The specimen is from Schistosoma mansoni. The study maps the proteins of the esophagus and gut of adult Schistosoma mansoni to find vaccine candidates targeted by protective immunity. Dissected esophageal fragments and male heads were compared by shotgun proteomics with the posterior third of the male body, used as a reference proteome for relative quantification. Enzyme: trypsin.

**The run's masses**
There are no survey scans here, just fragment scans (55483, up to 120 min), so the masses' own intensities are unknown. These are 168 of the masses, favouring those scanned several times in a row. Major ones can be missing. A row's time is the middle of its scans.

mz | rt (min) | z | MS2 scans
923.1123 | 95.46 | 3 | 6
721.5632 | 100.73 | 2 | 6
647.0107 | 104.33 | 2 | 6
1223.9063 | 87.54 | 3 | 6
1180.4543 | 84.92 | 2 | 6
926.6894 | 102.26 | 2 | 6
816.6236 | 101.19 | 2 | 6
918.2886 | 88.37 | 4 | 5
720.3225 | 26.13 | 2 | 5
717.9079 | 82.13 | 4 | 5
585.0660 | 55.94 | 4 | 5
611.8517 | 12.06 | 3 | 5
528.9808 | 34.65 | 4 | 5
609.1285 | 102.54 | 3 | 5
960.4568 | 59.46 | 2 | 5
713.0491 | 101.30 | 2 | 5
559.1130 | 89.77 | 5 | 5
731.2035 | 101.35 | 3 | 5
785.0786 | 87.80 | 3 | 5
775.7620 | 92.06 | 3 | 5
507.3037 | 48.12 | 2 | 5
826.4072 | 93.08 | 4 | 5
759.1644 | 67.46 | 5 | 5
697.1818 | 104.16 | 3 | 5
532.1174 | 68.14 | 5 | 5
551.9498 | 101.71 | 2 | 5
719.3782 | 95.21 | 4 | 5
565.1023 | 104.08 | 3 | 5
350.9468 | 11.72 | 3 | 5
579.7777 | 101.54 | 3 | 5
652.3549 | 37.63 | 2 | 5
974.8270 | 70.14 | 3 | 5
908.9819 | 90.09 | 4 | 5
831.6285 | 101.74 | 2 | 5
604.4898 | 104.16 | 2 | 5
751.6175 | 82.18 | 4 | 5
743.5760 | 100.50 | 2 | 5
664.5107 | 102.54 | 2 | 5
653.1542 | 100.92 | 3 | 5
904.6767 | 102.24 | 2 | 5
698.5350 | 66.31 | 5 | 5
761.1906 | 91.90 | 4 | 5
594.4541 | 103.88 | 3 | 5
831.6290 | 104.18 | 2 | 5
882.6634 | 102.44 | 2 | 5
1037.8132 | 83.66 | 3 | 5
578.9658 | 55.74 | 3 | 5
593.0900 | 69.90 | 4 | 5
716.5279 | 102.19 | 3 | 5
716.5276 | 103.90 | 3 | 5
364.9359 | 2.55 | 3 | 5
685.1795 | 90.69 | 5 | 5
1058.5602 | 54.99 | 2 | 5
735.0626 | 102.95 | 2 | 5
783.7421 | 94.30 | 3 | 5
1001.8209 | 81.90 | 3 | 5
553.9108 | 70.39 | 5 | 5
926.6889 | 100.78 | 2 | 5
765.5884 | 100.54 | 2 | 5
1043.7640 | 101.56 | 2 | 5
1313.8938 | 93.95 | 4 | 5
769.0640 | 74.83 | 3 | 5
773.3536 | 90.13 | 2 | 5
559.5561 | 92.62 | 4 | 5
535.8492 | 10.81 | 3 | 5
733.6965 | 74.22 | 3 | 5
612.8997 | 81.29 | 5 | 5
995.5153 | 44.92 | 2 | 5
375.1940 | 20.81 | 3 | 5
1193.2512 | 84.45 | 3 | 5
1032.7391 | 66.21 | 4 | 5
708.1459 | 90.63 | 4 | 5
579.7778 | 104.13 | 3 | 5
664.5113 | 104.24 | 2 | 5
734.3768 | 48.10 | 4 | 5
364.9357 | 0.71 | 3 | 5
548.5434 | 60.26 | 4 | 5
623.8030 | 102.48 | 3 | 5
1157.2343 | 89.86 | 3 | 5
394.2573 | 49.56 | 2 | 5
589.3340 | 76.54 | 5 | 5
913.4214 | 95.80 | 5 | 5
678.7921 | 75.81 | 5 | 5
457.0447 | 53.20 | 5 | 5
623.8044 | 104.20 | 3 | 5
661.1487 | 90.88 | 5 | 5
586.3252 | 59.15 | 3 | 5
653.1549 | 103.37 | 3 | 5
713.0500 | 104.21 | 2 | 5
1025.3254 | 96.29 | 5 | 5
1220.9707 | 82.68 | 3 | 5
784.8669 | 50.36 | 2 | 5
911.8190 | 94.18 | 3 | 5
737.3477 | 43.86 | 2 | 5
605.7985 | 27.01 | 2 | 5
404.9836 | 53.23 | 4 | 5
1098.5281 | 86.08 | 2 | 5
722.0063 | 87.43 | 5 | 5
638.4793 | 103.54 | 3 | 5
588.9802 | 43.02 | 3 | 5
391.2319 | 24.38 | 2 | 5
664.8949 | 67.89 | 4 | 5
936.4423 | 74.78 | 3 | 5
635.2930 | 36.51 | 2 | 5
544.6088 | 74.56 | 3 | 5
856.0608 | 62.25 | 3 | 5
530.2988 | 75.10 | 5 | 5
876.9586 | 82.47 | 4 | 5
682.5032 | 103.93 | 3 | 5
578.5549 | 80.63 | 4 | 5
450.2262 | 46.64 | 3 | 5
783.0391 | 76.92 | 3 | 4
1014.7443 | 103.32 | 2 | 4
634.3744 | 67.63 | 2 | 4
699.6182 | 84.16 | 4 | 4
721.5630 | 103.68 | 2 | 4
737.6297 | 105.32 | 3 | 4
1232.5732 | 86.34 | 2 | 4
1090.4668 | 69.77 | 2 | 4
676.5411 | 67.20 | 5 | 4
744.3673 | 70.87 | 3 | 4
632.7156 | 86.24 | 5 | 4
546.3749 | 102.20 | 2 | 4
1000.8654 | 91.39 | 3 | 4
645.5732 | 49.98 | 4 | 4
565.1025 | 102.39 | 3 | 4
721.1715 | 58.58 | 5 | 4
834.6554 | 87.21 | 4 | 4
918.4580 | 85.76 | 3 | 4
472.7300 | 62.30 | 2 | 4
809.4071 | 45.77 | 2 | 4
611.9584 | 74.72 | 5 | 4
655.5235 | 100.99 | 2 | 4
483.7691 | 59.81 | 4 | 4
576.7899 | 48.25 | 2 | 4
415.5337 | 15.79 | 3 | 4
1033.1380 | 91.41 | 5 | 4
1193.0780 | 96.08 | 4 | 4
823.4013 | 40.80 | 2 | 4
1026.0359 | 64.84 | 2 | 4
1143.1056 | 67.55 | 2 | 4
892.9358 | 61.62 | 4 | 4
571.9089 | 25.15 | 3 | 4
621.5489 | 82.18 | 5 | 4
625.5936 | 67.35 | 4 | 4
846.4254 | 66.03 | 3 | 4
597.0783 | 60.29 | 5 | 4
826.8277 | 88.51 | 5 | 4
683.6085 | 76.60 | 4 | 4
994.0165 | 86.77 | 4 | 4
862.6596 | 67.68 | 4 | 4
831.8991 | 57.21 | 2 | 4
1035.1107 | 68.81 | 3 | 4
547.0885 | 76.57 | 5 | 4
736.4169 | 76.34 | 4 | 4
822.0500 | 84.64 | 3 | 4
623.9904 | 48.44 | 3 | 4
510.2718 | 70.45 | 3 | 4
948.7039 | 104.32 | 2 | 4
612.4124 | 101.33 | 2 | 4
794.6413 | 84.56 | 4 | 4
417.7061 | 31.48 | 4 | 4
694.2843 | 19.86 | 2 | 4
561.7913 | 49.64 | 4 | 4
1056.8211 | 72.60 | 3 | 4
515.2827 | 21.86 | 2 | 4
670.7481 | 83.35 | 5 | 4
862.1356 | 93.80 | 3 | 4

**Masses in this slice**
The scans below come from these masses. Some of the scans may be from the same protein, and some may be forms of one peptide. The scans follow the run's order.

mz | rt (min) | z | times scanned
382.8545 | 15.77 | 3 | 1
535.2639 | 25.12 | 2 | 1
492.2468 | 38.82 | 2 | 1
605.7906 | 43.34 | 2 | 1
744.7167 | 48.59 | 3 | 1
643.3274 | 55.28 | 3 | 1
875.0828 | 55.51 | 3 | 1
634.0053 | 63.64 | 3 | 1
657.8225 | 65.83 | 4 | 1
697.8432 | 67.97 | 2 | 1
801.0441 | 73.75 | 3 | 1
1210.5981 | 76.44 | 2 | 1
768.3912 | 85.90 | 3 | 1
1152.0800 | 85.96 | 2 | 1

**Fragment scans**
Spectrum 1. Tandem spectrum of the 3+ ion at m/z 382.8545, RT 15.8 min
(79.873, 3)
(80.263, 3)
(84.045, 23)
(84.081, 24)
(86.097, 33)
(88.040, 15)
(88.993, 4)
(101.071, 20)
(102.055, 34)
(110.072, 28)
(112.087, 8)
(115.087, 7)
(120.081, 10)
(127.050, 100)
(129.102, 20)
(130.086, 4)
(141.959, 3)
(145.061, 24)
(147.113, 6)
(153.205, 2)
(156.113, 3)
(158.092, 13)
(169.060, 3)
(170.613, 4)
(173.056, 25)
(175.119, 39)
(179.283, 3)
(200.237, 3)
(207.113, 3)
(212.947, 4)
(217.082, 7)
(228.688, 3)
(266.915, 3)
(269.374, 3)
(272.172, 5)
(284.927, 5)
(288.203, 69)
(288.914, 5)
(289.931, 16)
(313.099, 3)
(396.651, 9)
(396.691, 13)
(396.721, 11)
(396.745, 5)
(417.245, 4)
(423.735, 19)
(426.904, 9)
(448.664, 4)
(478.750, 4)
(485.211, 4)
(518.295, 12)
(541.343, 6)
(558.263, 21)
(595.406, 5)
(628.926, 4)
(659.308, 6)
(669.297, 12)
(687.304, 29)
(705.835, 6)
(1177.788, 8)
Shortlist:
- GDEGNRTEIR	0.98
From: Eukaryotic translation initiation factor 2c,putative (A0A5K4EIZ2)
Peak labels: 175.12 -> y1+, 288.20 -> y2+, 417.25 -> y3+, 518.30 -> y4+, 173.06 -> b2+, 158.09 -> y1-NH3+, 478.75 -> y8-H2O++, 145.06 -> a2+, 84.05 -> immonium E-H2O, 86.10 -> immonium L/I, 88.04 -> immonium D, 102.06 -> immonium E, 112.09 -> immonium R-NH3

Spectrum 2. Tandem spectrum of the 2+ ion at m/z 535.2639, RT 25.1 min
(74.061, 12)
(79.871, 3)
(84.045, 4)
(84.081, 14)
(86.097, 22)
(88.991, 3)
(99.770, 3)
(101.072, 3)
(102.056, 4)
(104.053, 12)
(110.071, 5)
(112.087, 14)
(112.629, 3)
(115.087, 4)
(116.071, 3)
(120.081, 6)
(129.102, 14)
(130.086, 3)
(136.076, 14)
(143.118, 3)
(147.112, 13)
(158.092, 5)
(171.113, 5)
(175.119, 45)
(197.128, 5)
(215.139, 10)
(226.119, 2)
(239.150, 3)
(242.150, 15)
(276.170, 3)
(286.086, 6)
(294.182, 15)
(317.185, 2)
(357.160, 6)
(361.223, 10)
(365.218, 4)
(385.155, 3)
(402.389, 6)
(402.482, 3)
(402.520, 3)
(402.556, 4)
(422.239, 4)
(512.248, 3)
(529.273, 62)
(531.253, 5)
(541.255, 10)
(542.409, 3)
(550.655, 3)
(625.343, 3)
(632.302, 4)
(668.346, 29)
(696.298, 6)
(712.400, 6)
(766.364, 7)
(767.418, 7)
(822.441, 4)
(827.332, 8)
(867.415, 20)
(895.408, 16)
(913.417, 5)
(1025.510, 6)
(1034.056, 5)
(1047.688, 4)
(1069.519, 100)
Shortlist:
- C[Pyro-carbamidomethyl]AAVRPQER	0.70
From: Eukaryotic translation initiation factor 2c,putative (A0A5K4EIZ2), if the peptide is right
Peak labels: 175.12 -> y1+, 529.27 -> y4+, 286.09 -> b3+, 385.16 -> b4+, 541.26 -> b5+, 766.36 -> b7+, 895.41 -> b8+, 158.09 -> y1-NH3+, 512.25 -> y4-NH3+, 668.35 -> y5-NH3+, 767.42 -> y6-NH3+, 357.16 -> a4+, 867.42 -> a8+, 1069.52 -> parent+, 242.15 -> internal AAV, 84.05 -> immonium E-H2O, 101.07 -> immonium Q, 102.06 -> immonium E, 112.09 -> immonium R-NH3

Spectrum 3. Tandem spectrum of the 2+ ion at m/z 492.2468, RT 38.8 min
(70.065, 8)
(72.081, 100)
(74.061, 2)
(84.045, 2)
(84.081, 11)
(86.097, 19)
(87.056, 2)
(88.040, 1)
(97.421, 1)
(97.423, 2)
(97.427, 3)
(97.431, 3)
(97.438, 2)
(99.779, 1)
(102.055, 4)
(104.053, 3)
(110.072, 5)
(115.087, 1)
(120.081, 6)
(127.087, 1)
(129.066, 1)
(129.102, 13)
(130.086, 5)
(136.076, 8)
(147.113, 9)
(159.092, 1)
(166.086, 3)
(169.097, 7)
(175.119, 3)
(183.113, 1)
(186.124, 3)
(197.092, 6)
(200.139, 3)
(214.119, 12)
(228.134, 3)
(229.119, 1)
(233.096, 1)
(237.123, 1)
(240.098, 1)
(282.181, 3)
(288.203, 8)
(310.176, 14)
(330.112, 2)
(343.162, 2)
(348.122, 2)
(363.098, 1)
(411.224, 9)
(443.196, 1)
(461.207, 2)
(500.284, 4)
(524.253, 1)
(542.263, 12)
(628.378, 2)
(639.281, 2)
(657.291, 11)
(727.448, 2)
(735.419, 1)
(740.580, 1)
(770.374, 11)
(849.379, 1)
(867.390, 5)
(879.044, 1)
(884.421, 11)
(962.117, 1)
Shortlist:
- VNLDMTYK	0.99
From: Eukaryotic translation initiation factor 2c,putative (A0A5K4EIZ2)
Peak labels: 147.11 -> y1+, 310.18 -> y2+, 411.22 -> y3+, 542.26 -> y4+, 657.29 -> y5+, 770.37 -> y6+, 884.42 -> y7+, 214.12 -> b2+, 129.10 -> y1-H2O+, 130.09 -> y1-NH3+, 524.25 -> y4-H2O+, 639.28 -> y5-H2O+, 867.39 -> y7-NH3+, 197.09 -> b2-NH3+, 186.12 -> a2+, 200.14 -> internal NL-CO, 228.13 -> internal NL, 229.12 -> internal LD, 233.10 -> internal MT, 330.11 -> internal DMT-H2O, 343.16 -> internal NLD, 348.12 -> internal DMT, 461.21 -> internal LDMT, 72.08 -> immonium V, 74.06 -> immonium T, 84.08 -> immonium K-NH3, 86.10 -> immonium L/I, 87.06 -> immonium N, 88.04 -> immonium D, 104.05 -> immonium M, 136.08 -> immonium Y

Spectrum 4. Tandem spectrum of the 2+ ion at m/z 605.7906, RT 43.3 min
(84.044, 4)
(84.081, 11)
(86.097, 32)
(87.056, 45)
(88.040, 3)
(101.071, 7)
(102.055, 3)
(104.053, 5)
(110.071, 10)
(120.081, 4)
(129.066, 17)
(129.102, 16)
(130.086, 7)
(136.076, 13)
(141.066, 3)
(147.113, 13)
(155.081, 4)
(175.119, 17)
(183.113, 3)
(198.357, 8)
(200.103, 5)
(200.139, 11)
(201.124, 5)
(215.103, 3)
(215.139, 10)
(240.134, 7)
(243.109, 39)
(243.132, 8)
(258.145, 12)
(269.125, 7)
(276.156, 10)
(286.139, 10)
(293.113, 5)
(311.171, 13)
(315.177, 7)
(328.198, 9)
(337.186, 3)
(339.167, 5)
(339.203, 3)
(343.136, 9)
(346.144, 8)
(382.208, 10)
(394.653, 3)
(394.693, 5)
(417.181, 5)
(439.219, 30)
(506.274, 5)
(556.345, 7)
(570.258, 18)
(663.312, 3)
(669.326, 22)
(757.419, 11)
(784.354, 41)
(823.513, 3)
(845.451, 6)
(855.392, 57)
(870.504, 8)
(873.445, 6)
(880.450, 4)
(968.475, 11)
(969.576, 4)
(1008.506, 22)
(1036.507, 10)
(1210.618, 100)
Shortlist:
- AGNLADVMYEK	0.99
From: Eukaryotic translation initiation factor 2c,putative (A0A5K4EIZ2)
Peak labels: 147.11 -> y1+, 276.16 -> y2+, 439.22 -> y3+, 570.26 -> y4+, 669.33 -> y5+, 784.35 -> y6+, 855.39 -> y7+, 968.48 -> y8+, 129.07 -> b2+, 243.11 -> b3+, 129.10 -> y1-H2O+, 130.09 -> y1-NH3+, 258.15 -> y2-H2O+, 339.17 -> b4-NH3+, 101.07 -> a2+, 215.10 -> internal DV, 286.14 -> internal ADV, 293.11 -> internal YE, 346.14 -> internal DVM, 417.18 -> internal ADVM, 84.04 -> immonium E-H2O, 84.08 -> immonium K-NH3, 86.10 -> immonium L/I, 87.06 -> immonium N, 88.04 -> immonium D, 102.06 -> immonium E, 104.05 -> immonium M, 136.08 -> immonium Y

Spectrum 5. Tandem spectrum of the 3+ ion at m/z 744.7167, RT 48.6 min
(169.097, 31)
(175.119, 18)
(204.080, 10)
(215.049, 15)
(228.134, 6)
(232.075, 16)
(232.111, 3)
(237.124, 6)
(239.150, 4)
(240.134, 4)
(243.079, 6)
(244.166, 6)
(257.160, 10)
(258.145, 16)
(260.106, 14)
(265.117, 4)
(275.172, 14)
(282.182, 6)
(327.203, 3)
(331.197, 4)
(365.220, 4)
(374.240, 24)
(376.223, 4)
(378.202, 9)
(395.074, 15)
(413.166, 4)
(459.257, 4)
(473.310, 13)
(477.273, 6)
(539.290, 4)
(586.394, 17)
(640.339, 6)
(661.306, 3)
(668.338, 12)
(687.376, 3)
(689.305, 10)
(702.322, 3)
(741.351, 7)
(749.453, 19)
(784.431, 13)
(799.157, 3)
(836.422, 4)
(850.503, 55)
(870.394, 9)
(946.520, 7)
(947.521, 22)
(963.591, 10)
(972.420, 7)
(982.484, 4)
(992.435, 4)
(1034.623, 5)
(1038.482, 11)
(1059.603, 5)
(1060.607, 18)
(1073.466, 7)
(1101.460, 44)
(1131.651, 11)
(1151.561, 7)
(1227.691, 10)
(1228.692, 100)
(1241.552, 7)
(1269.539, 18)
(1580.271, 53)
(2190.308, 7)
Shortlist:
- AC[Carbamidomethyl]SDVRPGEEPAITYIVVQK	0.99
From: a variant or close relative of Eukaryotic translation initiation factor 2c,putative (A0A5K4EIZ2)
Peak labels: 275.17 -> y2+, 374.24 -> y3+, 473.31 -> y4+, 586.39 -> y5+, 749.45 -> y6+, 850.50 -> y7+, 963.59 -> y8+, 1034.62 -> y9+, 232.08 -> b2+, 689.31 -> b6+, 972.42 -> b9+, 1101.46 -> b10+, 1269.54 -> b12+, 257.16 -> y2-H2O+, 258.15 -> y2-NH3+, 204.08 -> a2+, 661.31 -> a6+, 1073.47 -> a10+, 1241.55 -> a12+, 282.18 -> internal PAI, 327.20 -> internal VVQ, 376.22 -> internal YIV, 378.20 -> internal ITY, 413.17 -> internal PGEE, 477.27 -> internal TYIV
Looks chimeric with: VC[Carbamidomethyl]PAINTSLLSSPK (2+, m/z 743.90): 244.17 -> y2+, 260.11 -> b2+, 331.20 -> y3+, 946.52 -> y9+, 1059.60 -> y10+, 1227.69 -> y12+

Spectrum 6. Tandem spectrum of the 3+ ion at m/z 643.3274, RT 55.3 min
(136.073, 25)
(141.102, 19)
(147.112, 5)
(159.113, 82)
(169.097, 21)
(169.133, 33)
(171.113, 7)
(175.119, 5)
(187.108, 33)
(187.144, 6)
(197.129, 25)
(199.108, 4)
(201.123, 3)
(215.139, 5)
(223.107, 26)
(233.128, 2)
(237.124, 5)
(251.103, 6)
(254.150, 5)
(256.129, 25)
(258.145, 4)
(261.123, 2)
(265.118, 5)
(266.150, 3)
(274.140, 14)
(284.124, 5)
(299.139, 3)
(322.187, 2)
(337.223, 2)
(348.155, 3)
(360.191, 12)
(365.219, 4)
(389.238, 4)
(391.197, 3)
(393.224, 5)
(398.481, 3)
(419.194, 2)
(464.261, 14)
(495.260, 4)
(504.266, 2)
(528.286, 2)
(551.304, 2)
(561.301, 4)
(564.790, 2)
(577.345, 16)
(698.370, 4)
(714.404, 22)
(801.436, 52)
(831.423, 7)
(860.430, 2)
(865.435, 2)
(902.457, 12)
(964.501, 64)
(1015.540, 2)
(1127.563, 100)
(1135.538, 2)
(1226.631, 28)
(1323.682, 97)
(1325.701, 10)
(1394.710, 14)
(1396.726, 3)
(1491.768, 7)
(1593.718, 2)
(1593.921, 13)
Shortlist:
- SVSYPAPVYYSHLAAFR	0.99
From: Eukaryotic translation initiation factor 2c,putative (A0A5K4EIZ2)
Peak labels: 175.12 -> y1+, 322.19 -> y2+, 393.22 -> y3+, 464.26 -> y4+, 577.35 -> y5+, 714.40 -> y6+, 801.44 -> y7+, 964.50 -> y8+, 1226.63 -> y10+, 1323.68 -> y11+, 1394.71 -> y12+, 1491.77 -> y13+, 187.11 -> b2+, 274.14 -> b3+, 169.10 -> b2-H2O+, 256.13 -> b3-H2O+, 419.19 -> b4-H2O+, 159.11 -> a2+, 169.13 -> internal PV-CO, 197.13 -> internal PV, 223.11 -> internal SY-CO, 233.13 -> internal YP-CO, 251.10 -> internal SY, 261.12 -> internal YP, 266.15 -> internal PAP, 348.16 -> internal SYP, 360.19 -> internal PVY, 365.22 -> internal PAPV

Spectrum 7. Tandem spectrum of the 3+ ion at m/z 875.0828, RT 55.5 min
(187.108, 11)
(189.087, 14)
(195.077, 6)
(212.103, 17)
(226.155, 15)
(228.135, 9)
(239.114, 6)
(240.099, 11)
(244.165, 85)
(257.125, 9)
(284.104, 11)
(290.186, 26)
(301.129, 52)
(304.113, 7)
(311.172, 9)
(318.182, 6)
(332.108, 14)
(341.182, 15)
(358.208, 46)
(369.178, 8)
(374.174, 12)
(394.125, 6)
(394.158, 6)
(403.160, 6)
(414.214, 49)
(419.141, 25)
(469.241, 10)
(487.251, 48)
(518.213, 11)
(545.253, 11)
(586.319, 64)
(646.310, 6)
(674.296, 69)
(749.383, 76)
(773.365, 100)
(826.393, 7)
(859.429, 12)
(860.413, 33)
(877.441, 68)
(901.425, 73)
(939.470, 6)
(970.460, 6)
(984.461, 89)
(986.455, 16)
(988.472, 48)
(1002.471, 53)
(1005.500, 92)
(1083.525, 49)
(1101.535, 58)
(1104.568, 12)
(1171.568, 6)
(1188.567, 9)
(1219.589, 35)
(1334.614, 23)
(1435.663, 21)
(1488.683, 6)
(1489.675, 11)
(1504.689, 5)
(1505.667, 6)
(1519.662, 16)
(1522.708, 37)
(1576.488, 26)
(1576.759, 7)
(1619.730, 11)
Shortlist:
- YHLMEVQTVSTDDVQQYVENPK	0.99
From: Eukaryotic translation initiation factor 2c,putative (A0A5K4EIZ2)
Peak labels: 244.17 -> y2+, 358.21 -> y3+, 487.25 -> y4+, 586.32 -> y5+, 749.38 -> y6+, 877.44 -> y7+, 1005.50 -> y8+, 1104.57 -> y9+, 1219.59 -> y10+, 1334.61 -> y11+, 1435.66 -> y12+, 1522.71 -> y13+, 301.13 -> b2+, 414.21 -> b3+, 545.25 -> b4+, 674.30 -> b5+, 773.37 -> b6+, 901.43 -> b7+, 1002.47 -> b8+, 1101.54 -> b9+, 1188.57 -> b10+, 1519.66 -> b13+, 226.16 -> y2-H2O+, 341.18 -> y3-NH3+, 469.24 -> y4-H2O+, 859.43 -> y7-H2O+, 860.41 -> y7-NH3+, 988.47 -> y8-NH3+, 1504.69 -> y13-H2O+, 1505.67 -> y13-NH3+, 984.46 -> b8-H2O+, 1083.53 -> b9-H2O+, 187.11 -> internal VS, 189.09 -> internal ST, 212.10 -> internal NP, 228.14 -> internal VQ, 257.13 -> internal QQ, 304.11 -> internal STD, 332.11 -> internal TDD, 374.17 -> internal LME, 419.14 -> internal STDD

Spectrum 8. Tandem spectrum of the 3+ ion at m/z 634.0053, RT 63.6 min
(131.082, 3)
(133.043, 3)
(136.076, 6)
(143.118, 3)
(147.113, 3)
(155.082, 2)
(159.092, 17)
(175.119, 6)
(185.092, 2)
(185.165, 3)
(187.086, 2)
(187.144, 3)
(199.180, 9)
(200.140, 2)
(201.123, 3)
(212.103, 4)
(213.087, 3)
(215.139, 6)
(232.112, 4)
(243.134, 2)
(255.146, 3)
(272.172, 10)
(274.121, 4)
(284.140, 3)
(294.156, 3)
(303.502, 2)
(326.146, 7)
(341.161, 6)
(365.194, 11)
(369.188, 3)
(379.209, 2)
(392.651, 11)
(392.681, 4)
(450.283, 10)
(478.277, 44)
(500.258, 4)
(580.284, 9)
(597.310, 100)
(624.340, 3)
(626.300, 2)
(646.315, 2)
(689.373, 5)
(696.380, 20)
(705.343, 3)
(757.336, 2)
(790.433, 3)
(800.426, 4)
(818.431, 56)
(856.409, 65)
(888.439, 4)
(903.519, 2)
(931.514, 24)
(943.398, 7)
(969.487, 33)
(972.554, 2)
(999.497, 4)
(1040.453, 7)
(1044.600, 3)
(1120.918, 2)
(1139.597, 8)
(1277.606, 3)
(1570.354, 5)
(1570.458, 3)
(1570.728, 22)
Shortlist:
- HGVAIPWGILC[Carbamidomethyl]VPNNPR	0.99
From: Eukaryotic translation initiation factor 2c,putative (A0A5K4EIZ2)
Peak labels: 175.12 -> y1+, 272.17 -> y2+, 500.26 -> y4+, 597.31 -> y5+, 696.38 -> y6+, 856.41 -> y7+, 969.49 -> y8+, 1139.60 -> y10+, 294.16 -> b3+, 365.19 -> b4+, 478.28 -> b5+, 818.43 -> b8+, 931.51 -> b9+, 1044.60 -> b10+, 255.15 -> y2-NH3+, 369.19 -> y3-NH3+, 580.28 -> y5-NH3+, 800.43 -> b8-H2O+, 450.28 -> a5+, 790.43 -> a8+, 903.52 -> a9+, 212.10 -> internal PN, 274.12 -> internal LC[Carbamidomethyl], 284.14 -> internal PW, 326.15 -> internal PNN, 341.16 -> internal PWG, 133.04 -> immonium C(cam), 159.09 -> immonium W

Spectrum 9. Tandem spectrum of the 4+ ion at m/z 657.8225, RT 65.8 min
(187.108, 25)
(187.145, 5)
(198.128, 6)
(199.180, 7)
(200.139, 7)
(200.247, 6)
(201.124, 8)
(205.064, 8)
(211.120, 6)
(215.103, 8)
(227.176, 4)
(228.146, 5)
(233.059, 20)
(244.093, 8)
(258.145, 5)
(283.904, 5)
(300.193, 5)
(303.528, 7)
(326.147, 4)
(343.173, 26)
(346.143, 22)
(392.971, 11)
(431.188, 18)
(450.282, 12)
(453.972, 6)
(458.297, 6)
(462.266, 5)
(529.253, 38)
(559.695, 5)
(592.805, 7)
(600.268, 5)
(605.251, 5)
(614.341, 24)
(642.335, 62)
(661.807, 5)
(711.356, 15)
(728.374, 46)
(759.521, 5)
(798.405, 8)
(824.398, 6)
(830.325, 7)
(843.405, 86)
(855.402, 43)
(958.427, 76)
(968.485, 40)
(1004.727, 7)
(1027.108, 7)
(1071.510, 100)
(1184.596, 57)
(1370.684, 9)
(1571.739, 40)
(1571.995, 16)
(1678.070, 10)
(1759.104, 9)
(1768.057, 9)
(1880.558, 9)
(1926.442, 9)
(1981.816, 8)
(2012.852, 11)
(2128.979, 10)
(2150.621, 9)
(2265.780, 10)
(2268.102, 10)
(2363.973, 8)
Shortlist:
- ARDWLSNTNEASVLLDDYDRFK	0.99
From: Eukaryotic translation initiation factor 2c,putative (A0A5K4EIZ2)
Peak labels: 450.28 -> y3+, 728.37 -> y5+, 958.43 -> y7+, 1071.51 -> y8+, 1184.60 -> y9+, 592.81 -> y9++, 1370.68 -> y11+, 228.15 -> b2+, 343.17 -> b3+, 529.25 -> b4+, 642.34 -> b5+, 843.41 -> b7+, 2268.10 -> y19-H2O+, 211.12 -> b2-NH3+, 326.15 -> b3-NH3+, 711.36 -> b6-H2O+, 614.34 -> a5+, 187.11 -> internal SV, 199.18 -> internal LL-CO, 201.12 -> internal LS, 227.18 -> internal LL, 244.09 -> internal NE, 258.15 -> internal ASV, 300.19 -> internal SVL

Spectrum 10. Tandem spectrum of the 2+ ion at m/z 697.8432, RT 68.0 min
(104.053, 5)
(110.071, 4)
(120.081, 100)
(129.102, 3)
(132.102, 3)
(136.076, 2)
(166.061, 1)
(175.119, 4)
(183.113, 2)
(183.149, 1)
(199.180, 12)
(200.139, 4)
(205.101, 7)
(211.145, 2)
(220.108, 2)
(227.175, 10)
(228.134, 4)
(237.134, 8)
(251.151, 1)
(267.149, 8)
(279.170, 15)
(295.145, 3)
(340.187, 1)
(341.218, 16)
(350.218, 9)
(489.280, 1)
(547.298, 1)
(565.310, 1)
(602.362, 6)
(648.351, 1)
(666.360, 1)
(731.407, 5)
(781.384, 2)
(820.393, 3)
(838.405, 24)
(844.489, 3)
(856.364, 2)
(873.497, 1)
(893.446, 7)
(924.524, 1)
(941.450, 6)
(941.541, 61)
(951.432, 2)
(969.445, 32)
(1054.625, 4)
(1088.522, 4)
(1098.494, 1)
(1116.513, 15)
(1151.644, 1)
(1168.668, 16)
Shortlist:
- VHISQTDGMFFL	0.99
From: Eukaryotic translation initiation factor 2c,putative (A0A5K4EIZ2)
Peak labels: 132.10 -> y1+, 279.17 -> y2+, 237.13 -> b2+, 350.22 -> b3+, 565.31 -> b5+, 666.36 -> b6+, 781.38 -> b7+, 838.41 -> b8+, 969.45 -> b9+, 1116.51 -> b10+, 547.30 -> b5-H2O+, 648.35 -> b6-H2O+, 820.39 -> b8-H2O+, 951.43 -> b9-H2O+, 1098.49 -> b10-H2O+, 941.45 -> a9+, 1088.52 -> a10+, 251.15 -> internal HI, 267.15 -> internal FF-CO, 295.15 -> internal FF, 104.05 -> immonium M, 110.07 -> immonium H, 120.08 -> immonium F
Looks chimeric with: LINLPLELSNIR (2+, m/z 697.92): 175.12 -> y1+, 227.18 -> b2+, 341.22 -> b3+, 489.28 -> y4+, 602.36 -> y5+, 731.41 -> y6+, 844.49 -> y7+, 941.54 -> y8+, 1054.63 -> y9+, 1168.67 -> y10+

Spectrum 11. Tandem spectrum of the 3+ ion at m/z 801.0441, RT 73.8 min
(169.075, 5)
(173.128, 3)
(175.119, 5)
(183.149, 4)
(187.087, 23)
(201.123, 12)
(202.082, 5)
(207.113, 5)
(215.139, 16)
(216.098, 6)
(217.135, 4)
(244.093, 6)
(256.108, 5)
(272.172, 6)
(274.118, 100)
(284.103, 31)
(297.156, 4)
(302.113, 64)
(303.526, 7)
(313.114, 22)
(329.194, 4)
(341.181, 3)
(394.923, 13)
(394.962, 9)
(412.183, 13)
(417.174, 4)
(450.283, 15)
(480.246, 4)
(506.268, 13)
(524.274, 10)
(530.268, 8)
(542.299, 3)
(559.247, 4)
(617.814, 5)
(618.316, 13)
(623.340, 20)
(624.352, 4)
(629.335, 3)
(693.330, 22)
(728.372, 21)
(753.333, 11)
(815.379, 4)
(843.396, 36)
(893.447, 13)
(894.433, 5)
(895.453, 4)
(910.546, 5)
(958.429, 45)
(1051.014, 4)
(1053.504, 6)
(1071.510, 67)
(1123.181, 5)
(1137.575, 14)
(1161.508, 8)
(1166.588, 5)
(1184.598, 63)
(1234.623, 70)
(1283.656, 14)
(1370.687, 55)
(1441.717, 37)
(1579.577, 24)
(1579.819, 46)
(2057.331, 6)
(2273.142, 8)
Compared with scan 9, this peptide measures about 227.15 Da lighter. Shared peaks include that scan's y3+, y5+, y7+, y8+, y9+ and y11+.
Shortlist:
- DWLSNTNEASVLLDDYDRFK	0.90
From: Eukaryotic translation initiation factor 2c,putative (A0A5K4EIZ2)
Peak labels: 450.28 -> y3+, 728.37 -> y5+, 843.40 -> y6+, 958.43 -> y7+, 1071.51 -> y8+, 1184.60 -> y9+, 1283.66 -> y10+, 1370.69 -> y11+, 1441.72 -> y12+, 893.45 -> y15++, 302.11 -> b2+, 217.14 -> y3-NH3++, 1053.50 -> y8-H2O+, 1166.59 -> y9-H2O+, 284.10 -> b2-H2O+, 274.12 -> a2+, 173.13 -> internal LS-CO, 201.12 -> internal LS, 202.08 -> internal SN, 216.10 -> internal NT, 244.09 -> internal NE, 417.17 -> internal SNTN

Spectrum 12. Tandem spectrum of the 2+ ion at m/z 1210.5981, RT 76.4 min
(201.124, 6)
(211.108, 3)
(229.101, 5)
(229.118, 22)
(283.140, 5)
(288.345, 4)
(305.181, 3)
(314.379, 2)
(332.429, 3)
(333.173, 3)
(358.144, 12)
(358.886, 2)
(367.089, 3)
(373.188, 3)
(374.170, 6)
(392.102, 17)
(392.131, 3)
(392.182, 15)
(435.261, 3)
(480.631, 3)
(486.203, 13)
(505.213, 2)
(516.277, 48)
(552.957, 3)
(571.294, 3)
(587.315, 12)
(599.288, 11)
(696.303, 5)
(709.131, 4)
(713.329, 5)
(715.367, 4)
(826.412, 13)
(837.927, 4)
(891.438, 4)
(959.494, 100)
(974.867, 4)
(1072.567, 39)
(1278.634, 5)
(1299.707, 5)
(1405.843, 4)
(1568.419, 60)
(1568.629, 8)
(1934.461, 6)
Shortlist:
- EVYMPMEQLNILPFQAPNASK	0.90
From: Eukaryotic translation initiation factor 2c,putative (A0A5K4EIZ2)
Peak labels: 305.18 -> y3+, 516.28 -> y5+, 587.32 -> y6+, 715.37 -> y7+, 959.49 -> y9+, 1299.71 -> y12+, 229.12 -> b2+, 392.18 -> b3+, 211.11 -> b2-H2O+, 374.17 -> b3-H2O+, 505.21 -> b4-H2O+, 201.12 -> a2+, 229.10 -> internal MP, 283.14 -> internal APN, 358.14 -> internal PME, 373.19 -> internal PFQ, 486.20 -> internal PMEQ, 599.29 -> internal PMEQL, 713.33 -> internal PMEQLN

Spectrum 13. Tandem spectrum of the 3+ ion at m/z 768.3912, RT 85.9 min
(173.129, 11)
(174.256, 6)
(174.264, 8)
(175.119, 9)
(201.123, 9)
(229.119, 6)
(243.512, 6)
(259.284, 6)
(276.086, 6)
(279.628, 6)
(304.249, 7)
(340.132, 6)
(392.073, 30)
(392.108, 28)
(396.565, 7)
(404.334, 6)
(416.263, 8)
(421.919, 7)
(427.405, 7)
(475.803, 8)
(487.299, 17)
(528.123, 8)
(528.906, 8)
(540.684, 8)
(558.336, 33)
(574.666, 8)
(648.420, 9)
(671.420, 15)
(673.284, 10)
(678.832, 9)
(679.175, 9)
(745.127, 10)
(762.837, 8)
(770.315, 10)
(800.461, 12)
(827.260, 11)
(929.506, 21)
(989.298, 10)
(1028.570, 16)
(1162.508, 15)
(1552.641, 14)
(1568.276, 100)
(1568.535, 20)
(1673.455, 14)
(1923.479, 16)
Shortlist:
- DGVSEGQFENVLVEELAAIQR	0.99
From: a variant or close relative of Eukaryotic translation initiation factor 2c,putative (A0A5K4EIZ2)
Peak labels: 175.12 -> y1+, 416.26 -> y3+, 487.30 -> y4+, 558.34 -> y5+, 671.42 -> y6+, 800.46 -> y7+, 929.51 -> y8+, 1028.57 -> y9+, 673.28 -> b7+, 1162.51 -> b11+

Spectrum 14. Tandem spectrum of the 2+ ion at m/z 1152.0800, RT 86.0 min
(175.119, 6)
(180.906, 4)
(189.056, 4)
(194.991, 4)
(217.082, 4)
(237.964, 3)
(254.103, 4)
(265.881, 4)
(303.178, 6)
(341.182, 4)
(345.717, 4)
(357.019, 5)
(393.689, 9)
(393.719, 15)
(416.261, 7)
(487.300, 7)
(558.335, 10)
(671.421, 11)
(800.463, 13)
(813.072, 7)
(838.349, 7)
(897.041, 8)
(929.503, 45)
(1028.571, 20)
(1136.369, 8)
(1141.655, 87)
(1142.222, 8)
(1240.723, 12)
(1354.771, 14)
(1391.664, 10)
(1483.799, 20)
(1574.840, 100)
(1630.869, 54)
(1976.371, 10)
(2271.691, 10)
Same neutral mass as scan 13, at another charge and at about the same time. Shared peaks include that scan's y1+, y3+, y4+, y5+, y6+, y7+, y8+ and y9+.
Shortlist:
- DGVSEGQFENVLVEELAAIQR	0.99
From: a variant or close relative of Eukaryotic translation initiation factor 2c,putative (A0A5K4EIZ2)
Peak labels: 175.12 -> y1+, 303.18 -> y2+, 416.26 -> y3+, 487.30 -> y4+, 558.34 -> y5+, 671.42 -> y6+, 800.46 -> y7+, 929.50 -> y8+, 1028.57 -> y9+, 1141.66 -> y10+, 1240.72 -> y11+, 1354.77 -> y12+, 1483.80 -> y13+, 1630.87 -> y14+, 217.08 -> internal SE

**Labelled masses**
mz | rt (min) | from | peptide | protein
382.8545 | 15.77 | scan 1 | GDEGNRTEIR | Eukaryotic translation initiation factor 2c,putative (A0A5K4EIZ2)
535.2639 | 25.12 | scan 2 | C[Pyro-carbamidomethyl]AAVRPQER (uncertain) | Eukaryotic translation initiation factor 2c,putative (A0A5K4EIZ2), if the peptide is right
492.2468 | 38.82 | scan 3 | VNLDMTYK | Eukaryotic translation initiation factor 2c,putative (A0A5K4EIZ2)
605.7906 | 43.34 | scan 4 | AGNLADVMYEK | Eukaryotic translation initiation factor 2c,putative (A0A5K4EIZ2)
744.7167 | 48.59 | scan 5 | AC[Carbamidomethyl]SDVRPGEEPAITYIVVQK | a variant or close relative of Eukaryotic translation initiation factor 2c,putative (A0A5K4EIZ2)
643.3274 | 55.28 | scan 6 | SVSYPAPVYYSHLAAFR | Eukaryotic translation initiation factor 2c,putative (A0A5K4EIZ2)
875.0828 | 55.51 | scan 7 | YHLMEVQTVSTDDVQQYVENPK | Eukaryotic translation initiation factor 2c,putative (A0A5K4EIZ2)
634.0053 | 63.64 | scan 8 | HGVAIPWGILC[Carbamidomethyl]VPNNPR | Eukaryotic translation initiation factor 2c,putative (A0A5K4EIZ2)
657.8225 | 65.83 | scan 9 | ARDWLSNTNEASVLLDDYDRFK | Eukaryotic translation initiation factor 2c,putative (A0A5K4EIZ2)
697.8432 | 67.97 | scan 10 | VHISQTDGMFFL | Eukaryotic translation initiation factor 2c,putative (A0A5K4EIZ2)
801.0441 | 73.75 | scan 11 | DWLSNTNEASVLLDDYDRFK | Eukaryotic translation initiation factor 2c,putative (A0A5K4EIZ2)
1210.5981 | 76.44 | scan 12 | EVYMPMEQLNILPFQAPNASK | Eukaryotic translation initiation factor 2c,putative (A0A5K4EIZ2)
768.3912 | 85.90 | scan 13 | DGVSEGQFENVLVEELAAIQR | a variant or close relative of Eukaryotic translation initiation factor 2c,putative (A0A5K4EIZ2)
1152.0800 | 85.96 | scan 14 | DGVSEGQFENVLVEELAAIQR | a variant or close relative of Eukaryotic translation initiation factor 2c,putative (A0A5K4EIZ2)

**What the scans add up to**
- Scans 1, 3, 4, 5, 6, 7, 8, 9, 10, 11, 12, 13 and 14: 12 peptides of Eukaryotic translation initiation factor 2c,putative (A0A5K4EIZ2) or of its close relatives. Scan 2 may belong here too.